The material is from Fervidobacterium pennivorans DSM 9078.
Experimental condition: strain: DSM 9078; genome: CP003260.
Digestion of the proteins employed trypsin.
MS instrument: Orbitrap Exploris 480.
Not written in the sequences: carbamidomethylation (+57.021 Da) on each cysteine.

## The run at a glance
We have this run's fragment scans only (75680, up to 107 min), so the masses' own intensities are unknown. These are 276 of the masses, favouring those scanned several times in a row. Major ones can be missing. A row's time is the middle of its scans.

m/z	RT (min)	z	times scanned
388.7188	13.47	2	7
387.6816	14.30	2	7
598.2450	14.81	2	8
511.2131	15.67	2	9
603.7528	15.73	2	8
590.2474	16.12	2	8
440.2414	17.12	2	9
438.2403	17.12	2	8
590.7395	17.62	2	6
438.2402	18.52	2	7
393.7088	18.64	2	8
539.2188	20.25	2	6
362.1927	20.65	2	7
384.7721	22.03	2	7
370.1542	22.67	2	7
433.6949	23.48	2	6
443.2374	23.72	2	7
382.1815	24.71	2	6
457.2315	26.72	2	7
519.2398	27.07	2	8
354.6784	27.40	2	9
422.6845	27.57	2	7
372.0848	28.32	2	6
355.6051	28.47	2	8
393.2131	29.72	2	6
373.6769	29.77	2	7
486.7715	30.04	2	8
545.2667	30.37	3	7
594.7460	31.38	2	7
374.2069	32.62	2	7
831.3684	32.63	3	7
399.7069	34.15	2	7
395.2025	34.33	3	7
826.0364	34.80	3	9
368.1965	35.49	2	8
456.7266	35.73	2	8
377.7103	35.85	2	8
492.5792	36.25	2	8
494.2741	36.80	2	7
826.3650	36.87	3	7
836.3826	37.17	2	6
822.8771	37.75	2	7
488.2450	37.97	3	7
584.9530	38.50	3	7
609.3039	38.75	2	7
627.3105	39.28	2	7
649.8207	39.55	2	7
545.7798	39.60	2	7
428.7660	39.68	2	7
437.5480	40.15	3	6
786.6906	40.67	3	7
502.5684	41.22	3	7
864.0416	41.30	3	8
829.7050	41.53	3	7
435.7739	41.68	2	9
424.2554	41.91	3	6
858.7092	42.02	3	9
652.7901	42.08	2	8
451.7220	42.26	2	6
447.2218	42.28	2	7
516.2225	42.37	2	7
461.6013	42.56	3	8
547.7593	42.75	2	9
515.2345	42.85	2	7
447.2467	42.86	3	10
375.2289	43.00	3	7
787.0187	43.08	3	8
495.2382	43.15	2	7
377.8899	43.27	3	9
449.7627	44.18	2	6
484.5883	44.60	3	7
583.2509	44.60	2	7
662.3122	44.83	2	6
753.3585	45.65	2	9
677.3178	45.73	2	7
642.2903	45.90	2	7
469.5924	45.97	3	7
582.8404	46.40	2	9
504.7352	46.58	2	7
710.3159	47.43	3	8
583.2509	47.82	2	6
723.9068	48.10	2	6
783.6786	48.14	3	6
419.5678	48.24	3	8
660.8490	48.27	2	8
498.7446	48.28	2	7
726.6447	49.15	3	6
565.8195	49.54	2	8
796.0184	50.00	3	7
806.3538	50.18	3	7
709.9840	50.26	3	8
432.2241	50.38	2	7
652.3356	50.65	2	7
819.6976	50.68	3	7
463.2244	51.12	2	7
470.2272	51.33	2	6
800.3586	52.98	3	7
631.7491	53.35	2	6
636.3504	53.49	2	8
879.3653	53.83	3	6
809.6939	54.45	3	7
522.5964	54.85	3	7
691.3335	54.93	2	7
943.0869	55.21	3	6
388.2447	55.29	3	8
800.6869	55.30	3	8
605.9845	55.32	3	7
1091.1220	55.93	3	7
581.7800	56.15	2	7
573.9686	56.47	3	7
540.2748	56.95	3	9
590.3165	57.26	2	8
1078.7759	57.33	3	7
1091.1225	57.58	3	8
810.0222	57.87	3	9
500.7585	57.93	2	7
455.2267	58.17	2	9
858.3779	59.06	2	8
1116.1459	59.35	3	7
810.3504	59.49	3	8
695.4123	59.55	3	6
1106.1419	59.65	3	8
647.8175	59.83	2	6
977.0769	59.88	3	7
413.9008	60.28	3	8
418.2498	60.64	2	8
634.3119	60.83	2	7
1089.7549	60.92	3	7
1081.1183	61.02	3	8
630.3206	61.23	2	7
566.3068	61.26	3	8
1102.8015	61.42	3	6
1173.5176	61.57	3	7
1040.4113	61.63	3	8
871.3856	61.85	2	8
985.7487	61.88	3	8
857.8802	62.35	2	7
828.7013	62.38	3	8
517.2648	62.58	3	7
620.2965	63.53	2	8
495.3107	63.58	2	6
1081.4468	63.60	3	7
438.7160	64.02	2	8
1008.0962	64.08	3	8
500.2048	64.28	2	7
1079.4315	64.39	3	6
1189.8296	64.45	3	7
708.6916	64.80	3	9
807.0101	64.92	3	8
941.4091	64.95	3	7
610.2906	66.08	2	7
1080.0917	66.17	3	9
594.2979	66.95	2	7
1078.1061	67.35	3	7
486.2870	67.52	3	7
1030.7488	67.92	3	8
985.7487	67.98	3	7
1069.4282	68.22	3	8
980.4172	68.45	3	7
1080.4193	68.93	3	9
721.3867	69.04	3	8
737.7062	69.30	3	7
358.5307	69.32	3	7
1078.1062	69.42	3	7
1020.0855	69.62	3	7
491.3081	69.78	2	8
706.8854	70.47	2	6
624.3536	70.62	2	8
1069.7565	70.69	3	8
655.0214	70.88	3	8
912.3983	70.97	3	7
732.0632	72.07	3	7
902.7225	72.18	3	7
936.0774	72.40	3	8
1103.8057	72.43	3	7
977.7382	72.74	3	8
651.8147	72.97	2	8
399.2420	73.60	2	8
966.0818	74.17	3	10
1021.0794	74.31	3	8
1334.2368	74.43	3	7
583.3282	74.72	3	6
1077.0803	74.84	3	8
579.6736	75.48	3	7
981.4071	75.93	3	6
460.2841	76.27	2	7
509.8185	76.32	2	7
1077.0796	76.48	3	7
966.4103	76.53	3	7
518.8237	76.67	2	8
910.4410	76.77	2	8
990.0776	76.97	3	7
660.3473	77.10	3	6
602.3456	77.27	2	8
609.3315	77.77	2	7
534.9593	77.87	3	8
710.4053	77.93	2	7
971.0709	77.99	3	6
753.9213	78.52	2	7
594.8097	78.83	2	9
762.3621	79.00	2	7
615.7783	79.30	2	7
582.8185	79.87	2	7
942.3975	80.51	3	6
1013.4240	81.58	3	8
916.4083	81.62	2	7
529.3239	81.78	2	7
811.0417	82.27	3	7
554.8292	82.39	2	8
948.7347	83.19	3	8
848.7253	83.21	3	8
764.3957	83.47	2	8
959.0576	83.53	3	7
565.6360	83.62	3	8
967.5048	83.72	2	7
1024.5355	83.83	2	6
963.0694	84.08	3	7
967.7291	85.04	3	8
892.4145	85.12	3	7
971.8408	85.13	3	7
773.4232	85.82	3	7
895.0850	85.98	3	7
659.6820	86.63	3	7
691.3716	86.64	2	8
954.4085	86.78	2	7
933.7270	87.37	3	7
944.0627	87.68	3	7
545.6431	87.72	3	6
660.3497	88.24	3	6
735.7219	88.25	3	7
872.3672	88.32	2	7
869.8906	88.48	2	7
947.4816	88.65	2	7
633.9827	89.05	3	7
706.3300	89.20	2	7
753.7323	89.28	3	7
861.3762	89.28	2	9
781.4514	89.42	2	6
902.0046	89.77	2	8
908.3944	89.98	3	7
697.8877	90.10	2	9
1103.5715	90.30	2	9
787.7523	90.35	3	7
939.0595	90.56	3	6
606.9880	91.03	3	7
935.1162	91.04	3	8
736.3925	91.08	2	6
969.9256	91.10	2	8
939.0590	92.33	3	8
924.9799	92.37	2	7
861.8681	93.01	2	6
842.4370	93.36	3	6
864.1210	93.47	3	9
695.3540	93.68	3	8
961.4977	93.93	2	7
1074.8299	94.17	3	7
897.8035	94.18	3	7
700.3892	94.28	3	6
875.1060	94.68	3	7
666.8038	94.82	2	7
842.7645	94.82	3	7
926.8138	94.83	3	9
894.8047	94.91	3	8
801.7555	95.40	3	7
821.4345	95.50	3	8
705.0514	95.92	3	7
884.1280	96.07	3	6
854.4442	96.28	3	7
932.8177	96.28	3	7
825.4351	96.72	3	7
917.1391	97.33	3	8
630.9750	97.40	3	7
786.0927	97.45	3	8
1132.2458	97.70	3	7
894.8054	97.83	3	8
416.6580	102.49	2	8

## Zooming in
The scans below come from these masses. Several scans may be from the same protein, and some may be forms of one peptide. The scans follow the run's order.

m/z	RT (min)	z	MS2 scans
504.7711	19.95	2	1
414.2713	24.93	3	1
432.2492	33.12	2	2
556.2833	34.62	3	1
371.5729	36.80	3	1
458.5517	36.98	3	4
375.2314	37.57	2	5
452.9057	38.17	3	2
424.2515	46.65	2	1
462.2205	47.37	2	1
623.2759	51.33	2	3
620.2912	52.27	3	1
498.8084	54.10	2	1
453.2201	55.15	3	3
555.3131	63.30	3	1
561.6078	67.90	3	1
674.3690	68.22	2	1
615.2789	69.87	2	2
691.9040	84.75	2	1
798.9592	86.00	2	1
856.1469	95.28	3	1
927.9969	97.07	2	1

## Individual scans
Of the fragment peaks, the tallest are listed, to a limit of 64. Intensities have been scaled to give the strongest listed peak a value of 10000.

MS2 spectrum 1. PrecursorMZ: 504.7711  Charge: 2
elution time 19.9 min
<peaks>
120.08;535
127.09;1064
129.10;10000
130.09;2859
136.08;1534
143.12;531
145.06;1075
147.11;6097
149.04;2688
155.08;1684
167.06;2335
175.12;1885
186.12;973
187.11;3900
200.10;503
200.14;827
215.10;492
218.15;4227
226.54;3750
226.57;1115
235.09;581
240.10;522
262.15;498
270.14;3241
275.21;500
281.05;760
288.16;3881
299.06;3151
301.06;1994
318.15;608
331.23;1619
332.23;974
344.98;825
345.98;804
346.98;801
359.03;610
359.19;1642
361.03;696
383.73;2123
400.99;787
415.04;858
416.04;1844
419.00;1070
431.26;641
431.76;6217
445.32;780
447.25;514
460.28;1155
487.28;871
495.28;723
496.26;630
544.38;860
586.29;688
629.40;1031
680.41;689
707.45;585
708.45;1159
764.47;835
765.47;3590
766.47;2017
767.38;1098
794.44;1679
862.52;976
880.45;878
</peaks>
What each peak is: 129.10 = y1-H2O; 130.09 = y1-NH3; 136.08 = Y immonium; 147.11 = y1; 331.23 = y3; 359.19 = y6^2; 460.28 = y4; 496.26 = precursor-NH3^2; 880.45 = y7
Leading candidate: KYQEEAIK
Conf.: likely
Likely co-fragmented peptide: SGPGYVIGKK/2 at m/z 503.29, with 145.06 = b2; 275.21 = y2; 332.23 = y3; 445.32 = y4; 544.38 = y5; 707.45 = y6; 764.47 = y7

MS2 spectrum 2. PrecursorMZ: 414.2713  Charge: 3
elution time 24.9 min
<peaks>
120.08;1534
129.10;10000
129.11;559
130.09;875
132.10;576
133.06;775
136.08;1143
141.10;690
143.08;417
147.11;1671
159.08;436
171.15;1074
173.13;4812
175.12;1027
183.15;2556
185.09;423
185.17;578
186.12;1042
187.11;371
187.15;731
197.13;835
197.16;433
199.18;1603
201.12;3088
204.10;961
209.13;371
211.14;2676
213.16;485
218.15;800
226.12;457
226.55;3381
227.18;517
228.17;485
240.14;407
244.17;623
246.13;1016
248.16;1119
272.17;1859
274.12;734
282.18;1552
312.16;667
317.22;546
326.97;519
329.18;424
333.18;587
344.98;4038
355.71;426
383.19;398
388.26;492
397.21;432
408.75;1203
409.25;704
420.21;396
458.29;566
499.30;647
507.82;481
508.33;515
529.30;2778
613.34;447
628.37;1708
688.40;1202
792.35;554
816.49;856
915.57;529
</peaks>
What each peak is: 129.10 = y1-H2O; 130.09 = y1-NH3; 147.11 = y1; 199.18 = a2; 227.18 = b2; 408.75 = y7^2; 458.29 = y8^2; 499.30 = y9-NH3^2; 507.82 = y9^2; 508.33 = y9^2 iso1; 688.40 = y6; 816.49 = y7; 915.57 = y8
Leading candidate: IIVVKLENGKK
Conf.: very likely

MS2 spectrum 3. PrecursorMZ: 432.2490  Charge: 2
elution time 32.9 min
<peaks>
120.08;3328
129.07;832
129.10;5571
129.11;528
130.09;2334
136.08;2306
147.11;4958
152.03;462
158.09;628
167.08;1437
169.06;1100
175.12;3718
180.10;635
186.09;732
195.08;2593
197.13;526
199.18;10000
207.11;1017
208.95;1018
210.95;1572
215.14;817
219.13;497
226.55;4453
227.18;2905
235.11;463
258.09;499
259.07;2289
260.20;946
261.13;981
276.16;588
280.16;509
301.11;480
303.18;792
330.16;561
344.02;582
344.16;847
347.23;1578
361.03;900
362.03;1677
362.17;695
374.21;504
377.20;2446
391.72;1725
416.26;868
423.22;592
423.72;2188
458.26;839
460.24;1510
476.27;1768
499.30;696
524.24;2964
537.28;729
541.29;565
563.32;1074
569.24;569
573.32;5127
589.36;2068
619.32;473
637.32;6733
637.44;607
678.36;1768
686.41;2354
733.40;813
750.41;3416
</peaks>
What each peak is: 129.10 = y1-H2O; 130.09 = y1-NH3; 147.11 = y1; 199.18 = a2; 227.18 = b2; 276.16 = y2; 344.16 = internal IM(ox)T-H2O; 362.17 = internal IM(ox)T; 374.21 = internal LIM(ox); 377.20 = y3; 460.24 = y4-CH4SO; 524.24 = y4; 573.32 = y5-CH4SO; 637.32 = y5; 686.41 = y6-CH4SO; 750.41 = y6
Leading candidate: LLIM(ox)TEK
Conf.: near certain

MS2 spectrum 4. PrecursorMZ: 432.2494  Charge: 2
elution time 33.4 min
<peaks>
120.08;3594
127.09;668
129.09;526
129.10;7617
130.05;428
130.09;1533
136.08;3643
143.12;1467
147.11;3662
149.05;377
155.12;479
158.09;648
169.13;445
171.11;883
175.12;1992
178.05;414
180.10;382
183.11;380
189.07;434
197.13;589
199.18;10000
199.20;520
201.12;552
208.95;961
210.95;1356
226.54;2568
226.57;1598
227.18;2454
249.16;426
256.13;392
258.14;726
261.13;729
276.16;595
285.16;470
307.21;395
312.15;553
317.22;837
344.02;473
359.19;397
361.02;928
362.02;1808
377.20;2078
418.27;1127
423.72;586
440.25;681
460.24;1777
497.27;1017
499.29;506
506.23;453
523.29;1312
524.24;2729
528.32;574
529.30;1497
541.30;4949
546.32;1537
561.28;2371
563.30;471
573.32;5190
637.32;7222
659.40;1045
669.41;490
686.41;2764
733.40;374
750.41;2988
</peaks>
Same precursor as scan 3. Shared peaks include scan 3's b2, y1, y2, y3, y4, y5 and y6.
What each peak is: 129.10 = y1-H2O; 130.09 = y1-NH3; 147.11 = y1; 199.18 = a2; 227.18 = b2; 258.14 = y2-H2O; 276.16 = y2; 359.19 = y3-H2O; 377.20 = y3; 460.24 = y4-CH4SO; 506.23 = y4-H2O; 524.24 = y4; 573.32 = y5-CH4SO; 637.32 = y5; 686.41 = y6-CH4SO; 750.41 = y6
Leading candidate: LLIM(ox)TEK
Conf.: near certain
Likely co-fragmented peptide: KPVDTPLQTGLK/3 at m/z 432.92, with 317.22 = y3; 418.27 = y4; 440.25 = b4; 541.30 = b5; 546.32 = y5

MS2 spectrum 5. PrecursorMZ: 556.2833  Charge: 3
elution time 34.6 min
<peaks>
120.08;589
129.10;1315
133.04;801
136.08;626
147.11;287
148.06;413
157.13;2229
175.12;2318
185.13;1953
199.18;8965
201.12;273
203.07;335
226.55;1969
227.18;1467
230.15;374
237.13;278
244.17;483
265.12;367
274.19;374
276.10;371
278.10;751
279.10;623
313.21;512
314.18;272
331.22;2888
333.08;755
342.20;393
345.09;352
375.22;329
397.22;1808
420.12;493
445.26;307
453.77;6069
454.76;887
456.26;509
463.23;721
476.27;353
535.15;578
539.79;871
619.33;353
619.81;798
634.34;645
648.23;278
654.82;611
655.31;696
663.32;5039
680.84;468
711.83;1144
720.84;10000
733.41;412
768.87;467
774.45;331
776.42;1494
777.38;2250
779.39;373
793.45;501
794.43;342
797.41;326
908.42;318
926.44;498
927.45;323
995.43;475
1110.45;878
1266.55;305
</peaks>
What each peak is: 133.04 = C(cam) immonium; 175.12 = y1; 199.18 = a2; 203.07 = internal DS; 227.18 = b2; 313.21 = y2-H2O; 331.22 = y2; 333.08 = internal CGD; 342.20 = b3; 397.22 = y6^2; 420.12 = internal DSCG; 445.26 = y7-NH3^2; 453.77 = y7^2; 463.23 = internal PLHD; 539.79 = y9^2; 619.33 = internal PLHDR; 619.81 = y10^2; 654.82 = y11-NH3^2; 663.32 = y11^2; 711.83 = y12-H2O^2; 720.84 = y12^2; 768.87 = y13-NH3^2; 776.42 = y6-NH3; 777.38 = y13^2; 793.45 = y6
Leading candidate: LIDSCGDIPLHDRR
Conf.: near certain

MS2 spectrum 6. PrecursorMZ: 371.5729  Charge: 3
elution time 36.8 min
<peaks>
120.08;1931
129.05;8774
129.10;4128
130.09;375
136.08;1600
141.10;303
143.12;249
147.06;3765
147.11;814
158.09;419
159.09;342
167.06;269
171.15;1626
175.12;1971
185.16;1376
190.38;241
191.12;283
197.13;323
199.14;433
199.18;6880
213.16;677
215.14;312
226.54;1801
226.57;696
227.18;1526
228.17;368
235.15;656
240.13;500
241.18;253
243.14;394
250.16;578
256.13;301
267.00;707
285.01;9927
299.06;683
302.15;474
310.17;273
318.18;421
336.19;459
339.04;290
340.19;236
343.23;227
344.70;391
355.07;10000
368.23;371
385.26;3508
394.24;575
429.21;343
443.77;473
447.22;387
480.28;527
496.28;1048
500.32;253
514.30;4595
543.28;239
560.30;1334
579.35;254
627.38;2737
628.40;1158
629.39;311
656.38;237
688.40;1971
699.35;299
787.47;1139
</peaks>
Relative to scan 2, this peptide measures about 128.10 Da lighter. Recurring here: that scan's b2 and y1. Shifted by that mass, divided by the ion's charge: scan 2's y6 to 560.30 (y5 here), y7 to 688.40 (y6 here), y7^2 to 344.70 (y6^2 here), y8 to 787.47 (y7 here), y8^2 to 394.24 (y7^2 here).
What each peak is: 129.10 = y1-H2O; 130.09 = y1-NH3; 147.11 = y1; 199.18 = a2; 227.18 = b2; 318.18 = y3; 336.19 = y6-NH3^2; 344.70 = y6^2; 394.24 = y7^2; 429.21 = y4-H2O; 443.77 = y8^2; 447.22 = y4; 500.32 = y9^2; 543.28 = y5-NH3; 560.30 = y5; 688.40 = y6; 787.47 = y7
Leading candidate: IIVVKLENGK
Conf.: near certain

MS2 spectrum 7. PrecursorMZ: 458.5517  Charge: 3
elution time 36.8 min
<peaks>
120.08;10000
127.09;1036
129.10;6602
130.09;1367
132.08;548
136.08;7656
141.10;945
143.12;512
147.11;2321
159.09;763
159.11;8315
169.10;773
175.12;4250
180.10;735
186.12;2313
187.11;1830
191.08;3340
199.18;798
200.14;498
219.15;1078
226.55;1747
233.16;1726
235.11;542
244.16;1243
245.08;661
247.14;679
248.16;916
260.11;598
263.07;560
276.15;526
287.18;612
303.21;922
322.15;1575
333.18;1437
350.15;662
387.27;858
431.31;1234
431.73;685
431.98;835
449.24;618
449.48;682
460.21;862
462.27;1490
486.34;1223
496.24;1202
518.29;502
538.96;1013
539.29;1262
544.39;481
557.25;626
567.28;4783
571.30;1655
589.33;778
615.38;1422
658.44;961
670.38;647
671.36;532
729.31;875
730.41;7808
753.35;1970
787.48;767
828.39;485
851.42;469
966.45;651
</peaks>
What each peak is: 120.08 = F immonium; 129.10 = y1-H2O; 130.09 = y1-NH3; 147.11 = y1; 233.16 = a2; 276.15 = y2; 518.29 = y4; 557.25 = y9^2; 589.33 = y5; 851.42 = y7; 966.45 = y8
Leading candidate: FLM(ox)DDFANKEK
Conf.: near certain
Likely co-fragmented peptide: YWAYGEK/2 at m/z 458.71, with 333.18 = y3; 350.15 = b2; 496.24 = y4; 567.28 = y5; 753.35 = y6

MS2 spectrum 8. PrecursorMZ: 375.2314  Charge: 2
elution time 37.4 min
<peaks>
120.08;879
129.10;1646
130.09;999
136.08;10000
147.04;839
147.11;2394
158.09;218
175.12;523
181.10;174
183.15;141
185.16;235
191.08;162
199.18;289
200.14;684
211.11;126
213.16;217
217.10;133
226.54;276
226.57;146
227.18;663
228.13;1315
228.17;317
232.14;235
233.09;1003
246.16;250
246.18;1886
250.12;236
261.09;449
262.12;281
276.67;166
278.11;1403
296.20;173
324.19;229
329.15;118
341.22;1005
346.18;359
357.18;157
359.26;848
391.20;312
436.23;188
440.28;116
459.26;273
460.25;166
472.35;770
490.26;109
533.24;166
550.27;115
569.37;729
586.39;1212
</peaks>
What each peak is: no ion series assigned
Leading candidate: none found

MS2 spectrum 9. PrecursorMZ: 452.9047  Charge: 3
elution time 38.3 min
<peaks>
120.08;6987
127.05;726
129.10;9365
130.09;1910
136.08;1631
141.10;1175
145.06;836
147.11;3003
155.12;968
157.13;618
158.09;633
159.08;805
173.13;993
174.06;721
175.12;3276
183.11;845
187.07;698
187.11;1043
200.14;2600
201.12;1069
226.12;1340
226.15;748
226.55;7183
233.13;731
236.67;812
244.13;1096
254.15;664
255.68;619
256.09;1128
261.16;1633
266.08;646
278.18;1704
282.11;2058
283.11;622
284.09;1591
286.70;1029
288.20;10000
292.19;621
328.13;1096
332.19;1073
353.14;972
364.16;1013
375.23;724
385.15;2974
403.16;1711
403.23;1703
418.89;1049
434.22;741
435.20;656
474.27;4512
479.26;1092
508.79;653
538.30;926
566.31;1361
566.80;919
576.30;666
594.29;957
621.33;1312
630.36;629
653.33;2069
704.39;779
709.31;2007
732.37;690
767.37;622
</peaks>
What each peak is: 120.08 = F immonium; 129.10 = b2^2; 130.09 = y1-NH3; 147.11 = y1; 244.13 = y2-NH3; 261.16 = y2; 332.19 = y3; 479.26 = y4; 594.29 = y5; 709.31 = y6
Leading candidate: KKFLMDDFANK
Conf.: near certain

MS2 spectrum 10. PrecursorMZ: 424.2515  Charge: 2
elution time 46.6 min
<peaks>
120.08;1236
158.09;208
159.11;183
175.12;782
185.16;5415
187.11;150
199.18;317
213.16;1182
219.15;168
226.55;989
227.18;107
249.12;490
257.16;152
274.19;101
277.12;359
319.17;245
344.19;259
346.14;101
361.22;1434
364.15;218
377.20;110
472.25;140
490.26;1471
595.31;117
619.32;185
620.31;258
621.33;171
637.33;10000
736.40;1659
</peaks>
Compared with scan 3, the neutral mass is about 16.00 Da lighter. Shared peaks include that scan's b2 and y3. Moved by the same mass: that scan's y5 to 621.33.
What each peak is: 199.18 = a2; 227.18 = b2; 377.20 = y3; 621.33 = y5
Leading candidate: LLIMTEK
Conf.: likely

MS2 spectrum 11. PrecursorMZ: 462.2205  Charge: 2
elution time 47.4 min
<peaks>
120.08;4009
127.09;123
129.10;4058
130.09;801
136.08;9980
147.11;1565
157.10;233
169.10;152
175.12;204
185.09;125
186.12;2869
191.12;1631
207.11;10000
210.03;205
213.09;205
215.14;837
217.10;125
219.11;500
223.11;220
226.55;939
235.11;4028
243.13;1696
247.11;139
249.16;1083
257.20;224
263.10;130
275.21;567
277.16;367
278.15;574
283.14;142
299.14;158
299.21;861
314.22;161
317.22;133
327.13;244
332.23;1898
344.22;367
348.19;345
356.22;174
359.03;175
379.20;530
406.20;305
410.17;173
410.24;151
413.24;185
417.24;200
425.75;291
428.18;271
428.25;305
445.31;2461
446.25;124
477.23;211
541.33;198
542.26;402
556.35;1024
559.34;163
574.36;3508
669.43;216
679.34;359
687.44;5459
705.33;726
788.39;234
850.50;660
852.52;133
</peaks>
What each peak is: 120.08 = F immonium; 129.10 = y1-H2O; 130.09 = y1-NH3; 136.08 = Y immonium; 147.11 = y1; 191.12 = a2; 219.11 = b2; 278.15 = y2; 379.20 = y3; 410.17 = internal YYT-H2O; 428.18 = internal YYT; 542.26 = y4; 705.33 = y5
Leading candidate: AFYYTMK
Conf.: near certain

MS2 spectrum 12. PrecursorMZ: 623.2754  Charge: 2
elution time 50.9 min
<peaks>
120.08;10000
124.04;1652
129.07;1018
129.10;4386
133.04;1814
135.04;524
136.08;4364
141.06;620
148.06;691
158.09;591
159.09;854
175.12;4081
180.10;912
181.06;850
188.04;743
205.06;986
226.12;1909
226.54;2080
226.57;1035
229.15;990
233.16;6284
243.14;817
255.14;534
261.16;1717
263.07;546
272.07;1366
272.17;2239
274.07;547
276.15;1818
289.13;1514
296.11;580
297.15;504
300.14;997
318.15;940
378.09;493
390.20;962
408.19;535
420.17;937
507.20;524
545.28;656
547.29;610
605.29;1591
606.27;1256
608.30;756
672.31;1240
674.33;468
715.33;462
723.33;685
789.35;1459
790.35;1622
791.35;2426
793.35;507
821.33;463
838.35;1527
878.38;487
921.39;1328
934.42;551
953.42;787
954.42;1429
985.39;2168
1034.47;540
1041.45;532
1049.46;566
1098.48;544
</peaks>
Relative to scan 7, the neutral mass is about 128.10 Da lighter. Shifted by that mass: scan 7's y2 to 148.06 (y1 here), y4 to 390.20 (y3 here), y7 to 723.33 (y6 here), y8 to 838.35 (y7 here).
What each peak is: 120.08 = F immonium; 148.06 = y1; 233.16 = a2; 243.14 = b2-H2O; 261.16 = b2; 276.15 = y2; 390.20 = y3; 408.19 = b3; 608.30 = y5; 723.33 = y6; 821.33 = y7-NH3; 838.35 = y7; 921.39 = y8-CH4SO; 985.39 = y8; 1034.47 = y9-CH4SO; 1098.48 = b9
Leading candidate: FLM(ox)DDFANKE
Conf.: near certain

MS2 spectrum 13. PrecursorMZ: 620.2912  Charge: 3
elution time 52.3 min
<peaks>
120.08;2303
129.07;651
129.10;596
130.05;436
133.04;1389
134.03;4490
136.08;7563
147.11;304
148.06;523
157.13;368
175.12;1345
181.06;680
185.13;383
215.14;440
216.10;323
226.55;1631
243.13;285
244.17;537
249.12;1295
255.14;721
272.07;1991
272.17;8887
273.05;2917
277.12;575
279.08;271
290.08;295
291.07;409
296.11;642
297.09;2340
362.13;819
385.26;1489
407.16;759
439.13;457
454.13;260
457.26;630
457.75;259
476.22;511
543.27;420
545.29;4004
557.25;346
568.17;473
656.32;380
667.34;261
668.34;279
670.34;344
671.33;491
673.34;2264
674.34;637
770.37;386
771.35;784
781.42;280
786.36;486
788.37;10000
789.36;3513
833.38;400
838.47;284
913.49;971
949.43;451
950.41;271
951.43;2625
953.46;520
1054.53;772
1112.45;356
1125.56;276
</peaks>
What each peak is: no ion series assigned
Leading candidate: unassigned

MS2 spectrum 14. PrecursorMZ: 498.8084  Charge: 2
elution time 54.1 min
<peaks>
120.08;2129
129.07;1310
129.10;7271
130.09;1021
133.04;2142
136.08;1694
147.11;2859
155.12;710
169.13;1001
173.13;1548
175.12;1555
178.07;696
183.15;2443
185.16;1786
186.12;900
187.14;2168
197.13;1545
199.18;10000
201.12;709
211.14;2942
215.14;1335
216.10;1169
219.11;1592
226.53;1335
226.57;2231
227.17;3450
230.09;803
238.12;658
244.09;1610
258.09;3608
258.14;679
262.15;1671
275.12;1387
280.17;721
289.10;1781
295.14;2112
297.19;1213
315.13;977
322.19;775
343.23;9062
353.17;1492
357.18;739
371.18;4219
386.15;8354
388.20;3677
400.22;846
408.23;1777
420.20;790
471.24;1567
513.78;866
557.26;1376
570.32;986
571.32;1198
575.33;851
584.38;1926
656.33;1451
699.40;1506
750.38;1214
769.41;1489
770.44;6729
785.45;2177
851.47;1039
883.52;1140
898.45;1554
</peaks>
What each peak is: 129.10 = y1-H2O; 130.09 = y1-NH3; 147.11 = y1; 199.18 = a2; 227.17 = b2; 315.13 = internal ADAG; 343.23 = y3; 584.38 = y6; 699.40 = y7; 770.44 = y8; 883.52 = y9
Leading candidate: LLADAGIPVK
Conf.: near certain
Likely co-fragmented peptide: NEIIKEIVHNMR/3 at m/z 499.27, with 175.12 = y1; 244.09 = b2; 357.18 = b3; 420.20 = y3; 557.26 = y4; 656.33 = y5; 769.41 = y6; 898.45 = y7

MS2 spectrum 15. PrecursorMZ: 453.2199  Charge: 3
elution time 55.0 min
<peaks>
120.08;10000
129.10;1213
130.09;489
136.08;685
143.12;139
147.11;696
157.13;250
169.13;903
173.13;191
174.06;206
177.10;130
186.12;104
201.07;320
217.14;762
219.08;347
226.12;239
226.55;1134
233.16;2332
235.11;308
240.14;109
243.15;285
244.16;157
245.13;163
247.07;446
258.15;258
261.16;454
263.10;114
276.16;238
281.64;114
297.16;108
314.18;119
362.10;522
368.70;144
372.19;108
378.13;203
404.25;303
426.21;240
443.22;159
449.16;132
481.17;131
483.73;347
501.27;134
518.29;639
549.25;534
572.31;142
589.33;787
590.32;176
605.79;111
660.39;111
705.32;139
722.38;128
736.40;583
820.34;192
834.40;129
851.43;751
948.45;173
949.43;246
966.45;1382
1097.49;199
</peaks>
Compared with scan 7, the neutral mass is about 16.00 Da lighter. Shared peaks include that scan's y1, y2, y4, y5, y7 and y8. Shifted by that mass, divided by the ion's charge: that scan's y9^2 to 549.25.
What each peak is: 120.08 = F immonium; 129.10 = y1-H2O; 130.09 = y1-NH3; 147.11 = y1; 217.14 = internal LM-CO; 219.08 = internal MD-CO; 233.16 = a2; 235.11 = internal DF-CO; 243.15 = internal NK; 245.13 = internal LM; 247.07 = internal MD; 258.15 = y2-H2O; 261.16 = b2; 263.10 = internal DF; 276.16 = y2; 314.18 = internal ANK; 362.10 = internal MDD; 368.70 = y6^2; 372.19 = internal NKE; 378.13 = internal DDF; 404.25 = y3; 426.21 = y7^2; 443.22 = internal ANKE; 449.16 = internal DDFA; 483.73 = y8^2; 501.27 = y4-NH3; 518.29 = y4; 549.25 = y9^2; 572.31 = y5-NH3; 589.33 = y5; 605.79 = y10^2; 736.40 = y6; 834.40 = y7-NH3; 851.43 = y7; 948.45 = y8-H2O; 949.43 = y8-NH3; 966.45 = y8; 1097.49 = y9
Leading candidate: FLMDDFANKEK
Conf.: near certain

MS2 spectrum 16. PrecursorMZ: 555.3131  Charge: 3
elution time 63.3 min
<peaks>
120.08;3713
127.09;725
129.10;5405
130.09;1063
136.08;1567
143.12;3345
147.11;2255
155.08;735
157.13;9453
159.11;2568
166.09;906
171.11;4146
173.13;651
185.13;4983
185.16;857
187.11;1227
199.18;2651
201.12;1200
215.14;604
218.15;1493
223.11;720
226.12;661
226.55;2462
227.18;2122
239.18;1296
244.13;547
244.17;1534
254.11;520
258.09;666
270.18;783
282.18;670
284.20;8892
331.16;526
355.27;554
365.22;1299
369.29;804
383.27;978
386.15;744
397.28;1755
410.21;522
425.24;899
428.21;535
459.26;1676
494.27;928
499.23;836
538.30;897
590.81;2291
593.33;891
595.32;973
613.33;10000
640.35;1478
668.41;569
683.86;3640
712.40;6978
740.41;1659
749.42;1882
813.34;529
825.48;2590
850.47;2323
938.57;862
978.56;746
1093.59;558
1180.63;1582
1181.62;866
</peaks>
What each peak is: 120.08 = F immonium; 129.10 = y1-H2O; 130.09 = y1-NH3; 147.11 = y1; 157.13 = a2; 185.13 = b2; 201.12 = y2-NH3; 218.15 = y2; 331.16 = internal SDK; 365.22 = y3; 494.27 = y4; 590.81 = y11^2; 593.33 = y5; 640.35 = y12^2; 683.86 = y13^2; 740.41 = y14^2; 749.42 = y7; 850.47 = y8; 978.56 = y9; 1093.59 = y10; 1180.63 = y11
Leading candidate: ALISVSDKTGVVEFAK
Conf.: near certain
Likely co-fragmented peptide: GILLVGPPGTGK/2 at m/z 554.84, with 171.11 = b2; 284.20 = b3; 397.28 = b4; 459.26 = y5; 613.33 = y7; 712.40 = y8; 825.48 = y9; 938.57 = y10

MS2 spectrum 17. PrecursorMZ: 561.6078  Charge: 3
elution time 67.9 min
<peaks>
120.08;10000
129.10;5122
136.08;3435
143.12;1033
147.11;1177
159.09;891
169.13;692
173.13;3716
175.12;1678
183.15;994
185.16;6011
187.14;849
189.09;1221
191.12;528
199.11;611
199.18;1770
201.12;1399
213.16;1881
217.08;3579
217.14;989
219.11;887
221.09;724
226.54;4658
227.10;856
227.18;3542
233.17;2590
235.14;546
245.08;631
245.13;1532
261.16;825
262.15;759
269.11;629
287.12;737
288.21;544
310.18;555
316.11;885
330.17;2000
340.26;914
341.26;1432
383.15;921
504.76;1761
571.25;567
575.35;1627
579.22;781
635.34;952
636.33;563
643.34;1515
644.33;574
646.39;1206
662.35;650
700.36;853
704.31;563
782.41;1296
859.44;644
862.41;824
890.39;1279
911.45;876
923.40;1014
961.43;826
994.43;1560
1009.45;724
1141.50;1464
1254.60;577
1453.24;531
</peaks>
What each peak is: 120.08 = F immonium; 136.08 = Y immonium; 185.16 = a2; 213.16 = b2; 269.11 = y2-H2O; 287.12 = y2; 330.17 = internal LSE; 571.25 = y9^2; 579.22 = y4; 923.40 = y7; 994.43 = y8; 1141.50 = y9; 1254.60 = y10
Leading candidate: VLSELFASEKYEHM
Conf.: very likely

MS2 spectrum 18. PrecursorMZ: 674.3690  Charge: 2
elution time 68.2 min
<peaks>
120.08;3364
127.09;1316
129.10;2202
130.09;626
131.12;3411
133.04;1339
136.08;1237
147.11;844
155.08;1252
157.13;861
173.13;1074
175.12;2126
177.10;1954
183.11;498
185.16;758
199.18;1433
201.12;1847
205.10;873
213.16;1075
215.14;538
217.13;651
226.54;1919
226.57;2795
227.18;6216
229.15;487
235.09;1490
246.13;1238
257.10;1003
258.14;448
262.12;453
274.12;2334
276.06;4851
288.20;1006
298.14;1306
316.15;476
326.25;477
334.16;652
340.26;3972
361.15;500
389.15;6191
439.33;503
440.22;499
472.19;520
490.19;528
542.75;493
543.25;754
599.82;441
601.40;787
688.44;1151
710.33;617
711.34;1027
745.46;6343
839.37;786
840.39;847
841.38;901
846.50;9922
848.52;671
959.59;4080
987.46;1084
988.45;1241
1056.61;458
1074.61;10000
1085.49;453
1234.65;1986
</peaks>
What each peak is: 133.04 = C(cam) immonium; 175.12 = y1; 185.16 = internal LV-CO; 213.16 = internal LV; 215.14 = internal LT; 246.13 = a2; 274.12 = b2; 276.06 = internal CD; 288.20 = y2; 326.25 = internal LVL; 361.15 = a3; 389.15 = b3; 490.19 = internal CDLT; 601.40 = y5; 688.44 = y6; 745.46 = y7; 846.50 = y8; 959.59 = y9; 1056.61 = y10-H2O; 1074.61 = y10; 1234.65 = y11
Leading candidate: ICDLTGSTLVLR
Conf.: near certain

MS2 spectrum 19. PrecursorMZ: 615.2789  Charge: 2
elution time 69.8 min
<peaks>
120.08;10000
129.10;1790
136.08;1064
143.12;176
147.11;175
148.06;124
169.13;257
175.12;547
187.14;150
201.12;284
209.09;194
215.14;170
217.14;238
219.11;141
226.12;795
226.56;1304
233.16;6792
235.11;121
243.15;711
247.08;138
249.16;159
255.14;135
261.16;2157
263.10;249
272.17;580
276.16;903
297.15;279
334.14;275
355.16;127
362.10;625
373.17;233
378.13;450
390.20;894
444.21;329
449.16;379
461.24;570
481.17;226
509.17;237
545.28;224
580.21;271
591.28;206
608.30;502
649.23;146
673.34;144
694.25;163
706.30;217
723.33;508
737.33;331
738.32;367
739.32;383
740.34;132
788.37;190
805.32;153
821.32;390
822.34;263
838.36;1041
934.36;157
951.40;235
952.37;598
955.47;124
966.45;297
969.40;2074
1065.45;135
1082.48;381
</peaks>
Relative to scan 12, this peptide measures about 15.99 Da lighter. The peaks in common include that scan's b2, y1, y2, y3, y5, y6 and y7. Shifted by that mass: scan 12's y8 to 969.40.
What each peak is: 120.08 = F immonium; 148.06 = y1; 219.11 = internal FA; 233.16 = a2; 235.11 = internal DF-CO; 243.15 = b2-H2O; 247.08 = internal MD; 261.16 = b2; 263.10 = internal DF; 276.16 = y2; 334.14 = internal DFA; 362.10 = internal MDD; 373.17 = y3-NH3; 378.13 = internal DDF; 390.20 = y3; 444.21 = y4-NH3; 449.16 = internal DDFA; 461.24 = y4; 509.17 = internal MDDF; 591.28 = y5-NH3; 608.30 = y5; 706.30 = y6-NH3; 723.33 = y6; 822.34 = b7-H2O; 838.36 = y7; 952.37 = y8-NH3; 969.40 = y8; 1065.45 = y9-NH3
Leading candidate: FLMDDFANKE
Conf.: near certain

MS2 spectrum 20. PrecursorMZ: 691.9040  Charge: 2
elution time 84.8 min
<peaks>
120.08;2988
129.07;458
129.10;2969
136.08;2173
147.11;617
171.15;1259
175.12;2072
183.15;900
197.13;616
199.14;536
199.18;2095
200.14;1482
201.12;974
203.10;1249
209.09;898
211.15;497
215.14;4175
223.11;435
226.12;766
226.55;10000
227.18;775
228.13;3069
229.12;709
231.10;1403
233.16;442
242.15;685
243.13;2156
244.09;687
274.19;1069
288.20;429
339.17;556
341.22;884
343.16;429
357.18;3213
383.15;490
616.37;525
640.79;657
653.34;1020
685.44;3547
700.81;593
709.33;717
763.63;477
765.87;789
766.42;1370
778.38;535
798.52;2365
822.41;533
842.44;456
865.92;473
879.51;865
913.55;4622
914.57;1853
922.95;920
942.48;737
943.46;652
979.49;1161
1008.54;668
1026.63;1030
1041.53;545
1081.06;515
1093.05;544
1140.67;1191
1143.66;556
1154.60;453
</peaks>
What each peak is: 175.12 = y1; 215.14 = a2; 228.13 = internal IGG; 243.13 = b2; 288.20 = y2; 339.17 = b3-H2O; 341.22 = internal GVAL; 343.16 = internal NID; 357.18 = b3; 685.44 = y7; 798.52 = y8; 913.55 = y9; 1026.63 = y10; 1140.67 = y11
Leading candidate: IENIDIGGVALLR
Conf.: near certain

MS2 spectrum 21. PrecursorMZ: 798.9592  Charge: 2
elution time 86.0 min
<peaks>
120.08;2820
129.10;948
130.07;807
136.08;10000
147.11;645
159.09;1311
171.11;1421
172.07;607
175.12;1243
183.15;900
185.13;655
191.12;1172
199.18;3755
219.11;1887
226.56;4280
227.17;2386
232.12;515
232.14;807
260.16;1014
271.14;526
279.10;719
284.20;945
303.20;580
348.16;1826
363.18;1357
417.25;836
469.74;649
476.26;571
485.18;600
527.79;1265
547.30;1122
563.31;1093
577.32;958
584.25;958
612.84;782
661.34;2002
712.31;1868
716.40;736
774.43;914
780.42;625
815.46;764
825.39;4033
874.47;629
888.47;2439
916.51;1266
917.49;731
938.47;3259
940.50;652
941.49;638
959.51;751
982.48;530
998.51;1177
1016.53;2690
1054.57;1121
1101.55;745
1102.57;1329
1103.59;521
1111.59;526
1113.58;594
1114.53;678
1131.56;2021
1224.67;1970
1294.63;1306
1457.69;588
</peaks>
What each peak is: no ion series assigned
Leading candidate: unidentified
Seems to contain ions of: M(ox)AHEVGALLYYDGANLNAIMGR/3 at m/z 799.05, with 175.12 = y1; 232.14 = y2; 363.18 = y3; 476.26 = y4; 485.18 = b4; 547.30 = y5; 584.25 = b5; 661.34 = y6; 712.31 = b7; 774.43 = y7; 825.39 = b8; 888.47 = y8; 938.47 = b9; 959.51 = y9; 1016.53 = y10; 1131.56 = y11; 1457.69 = y13

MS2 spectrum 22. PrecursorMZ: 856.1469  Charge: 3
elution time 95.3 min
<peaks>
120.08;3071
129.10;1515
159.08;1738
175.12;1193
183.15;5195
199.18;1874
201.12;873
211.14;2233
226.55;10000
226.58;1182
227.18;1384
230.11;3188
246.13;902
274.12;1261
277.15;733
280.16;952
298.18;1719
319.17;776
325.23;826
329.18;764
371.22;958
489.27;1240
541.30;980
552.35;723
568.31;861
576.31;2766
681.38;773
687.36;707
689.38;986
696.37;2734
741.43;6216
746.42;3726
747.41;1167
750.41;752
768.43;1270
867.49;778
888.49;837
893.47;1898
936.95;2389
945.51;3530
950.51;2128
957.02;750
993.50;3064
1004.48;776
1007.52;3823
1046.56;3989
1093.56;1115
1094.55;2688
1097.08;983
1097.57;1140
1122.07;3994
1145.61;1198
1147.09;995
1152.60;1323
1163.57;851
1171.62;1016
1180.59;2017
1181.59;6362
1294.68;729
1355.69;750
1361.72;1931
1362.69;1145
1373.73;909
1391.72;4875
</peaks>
What each peak is: 120.08 = F immonium; 175.12 = y1; 199.18 = a2; 227.18 = b2; 325.23 = internal PVK; 371.22 = y7^2; 541.30 = b6; 552.35 = internal PVKQV; 741.43 = y7; 888.49 = y8; 945.51 = y9; 957.02 = y18^2; 1046.56 = y10; 1361.72 = y13
Leading candidate: LLADAGIPVKQVSEVTGFPEILGGR
Conf.: very likely

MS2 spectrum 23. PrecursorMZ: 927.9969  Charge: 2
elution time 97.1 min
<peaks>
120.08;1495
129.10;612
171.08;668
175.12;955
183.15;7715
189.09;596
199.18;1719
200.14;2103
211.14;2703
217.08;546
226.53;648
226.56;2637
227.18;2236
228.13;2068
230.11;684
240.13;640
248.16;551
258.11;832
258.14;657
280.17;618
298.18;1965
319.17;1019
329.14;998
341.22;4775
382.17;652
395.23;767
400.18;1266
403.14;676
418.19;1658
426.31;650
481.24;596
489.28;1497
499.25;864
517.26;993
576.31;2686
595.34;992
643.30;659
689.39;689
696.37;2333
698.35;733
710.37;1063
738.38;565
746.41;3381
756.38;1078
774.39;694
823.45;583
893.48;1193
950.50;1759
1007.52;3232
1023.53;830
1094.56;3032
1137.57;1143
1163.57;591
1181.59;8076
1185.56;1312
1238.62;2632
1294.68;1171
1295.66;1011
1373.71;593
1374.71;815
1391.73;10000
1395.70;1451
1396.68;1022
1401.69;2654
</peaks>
What each peak is: 120.08 = F immonium; 129.10 = y1-H2O; 199.18 = a2; 227.18 = b2; 248.16 = y2; 341.22 = b3; 395.23 = y3; 595.34 = y5; 710.37 = y6; 823.45 = y7; 1023.53 = y9; 1137.57 = y10; 1238.62 = y11; 1401.69 = y12
Leading candidate: ILNIYTNAEIDSLFTK
Conf.: near certain

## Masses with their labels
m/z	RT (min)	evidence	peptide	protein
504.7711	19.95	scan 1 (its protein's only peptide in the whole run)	KYQEEAIK (uncertain)	a variant or close relative of Uncharacterized protein (H9UC94), if the peptide is right (rests on one peptide)
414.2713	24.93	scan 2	IIVVKLENGKK	Purine-binding chemotaxis protein CheW (A0A7V4NDK7)
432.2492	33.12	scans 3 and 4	LLIM(ox)TEK	AICAR transformylase/IMP cyclohydrolase PurH (H9UDF6)
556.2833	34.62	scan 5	LIDSCGDIPLHDRR	AICAR transformylase/IMP cyclohydrolase PurH (H9UDF6)
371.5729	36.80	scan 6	IIVVKLENGK	Purine-binding chemotaxis protein CheW (A0A7V4NDK7)
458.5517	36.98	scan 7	FLM(ox)DDFANKEK	Purine-binding chemotaxis protein CheW (A0A7V4NDK7)
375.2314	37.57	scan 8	not assigned	-
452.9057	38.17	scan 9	KKFLMDDFANK	Purine-binding chemotaxis protein CheW (A0A7V4NDK7)
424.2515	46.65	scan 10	LLIMTEK (uncertain)	AICAR transformylase/IMP cyclohydrolase PurH (H9UDF6), if the peptide is right
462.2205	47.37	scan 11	AFYYTMK	AICAR transformylase/IMP cyclohydrolase PurH (H9UDF6)
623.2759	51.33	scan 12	FLM(ox)DDFANKE	Purine-binding chemotaxis protein CheW (A0A7V4NDK7)
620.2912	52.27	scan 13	not assigned	-
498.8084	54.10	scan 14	LLADAGIPVK	AICAR transformylase/IMP cyclohydrolase PurH (H9UDF6)
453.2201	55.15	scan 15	FLMDDFANKEK	Purine-binding chemotaxis protein CheW (A0A7V4NDK7)
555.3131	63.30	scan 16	ALISVSDKTGVVEFAK	AICAR transformylase/IMP cyclohydrolase PurH (H9UDF6)
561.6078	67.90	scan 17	VLSELFASEKYEHM	AICAR transformylase/IMP cyclohydrolase PurH (H9UDF6)
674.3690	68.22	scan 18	ICDLTGSTLVLR	AICAR transformylase/IMP cyclohydrolase PurH (H9UDF6)
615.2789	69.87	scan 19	FLMDDFANKE	Purine-binding chemotaxis protein CheW (A0A7V4NDK7)
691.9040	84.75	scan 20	IENIDIGGVALLR	AICAR transformylase/IMP cyclohydrolase PurH (H9UDF6)
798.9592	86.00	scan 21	not assigned	-
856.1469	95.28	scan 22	LLADAGIPVKQVSEVTGFPEILGGR	AICAR transformylase/IMP cyclohydrolase PurH (H9UDF6)
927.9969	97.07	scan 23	ILNIYTNAEIDSLFTK	AICAR transformylase/IMP cyclohydrolase PurH (H9UDF6)

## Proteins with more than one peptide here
- Scans 2, 6, 7, 9, 12, 15 and 19: 5 peptides of Purine-binding chemotaxis protein CheW (ENT78_01425, A0A7V4NDK7). These scans cover residues 59-71 and 74-84 of its 150 residues.
- Scans 3, 4, 5, 11, 14, 16, 17, 18, 20, 22 and 23: 10 peptides of AICAR transformylase/IMP cyclohydrolase PurH (Ferpe_1480, H9UDF6). These scans cover residues 6-21, 39-63, 120-132, 156-169, 175-181, 189-202, 272-283, 394-400 and 405-420 of its 432 residues. Scan 10 may belong here too.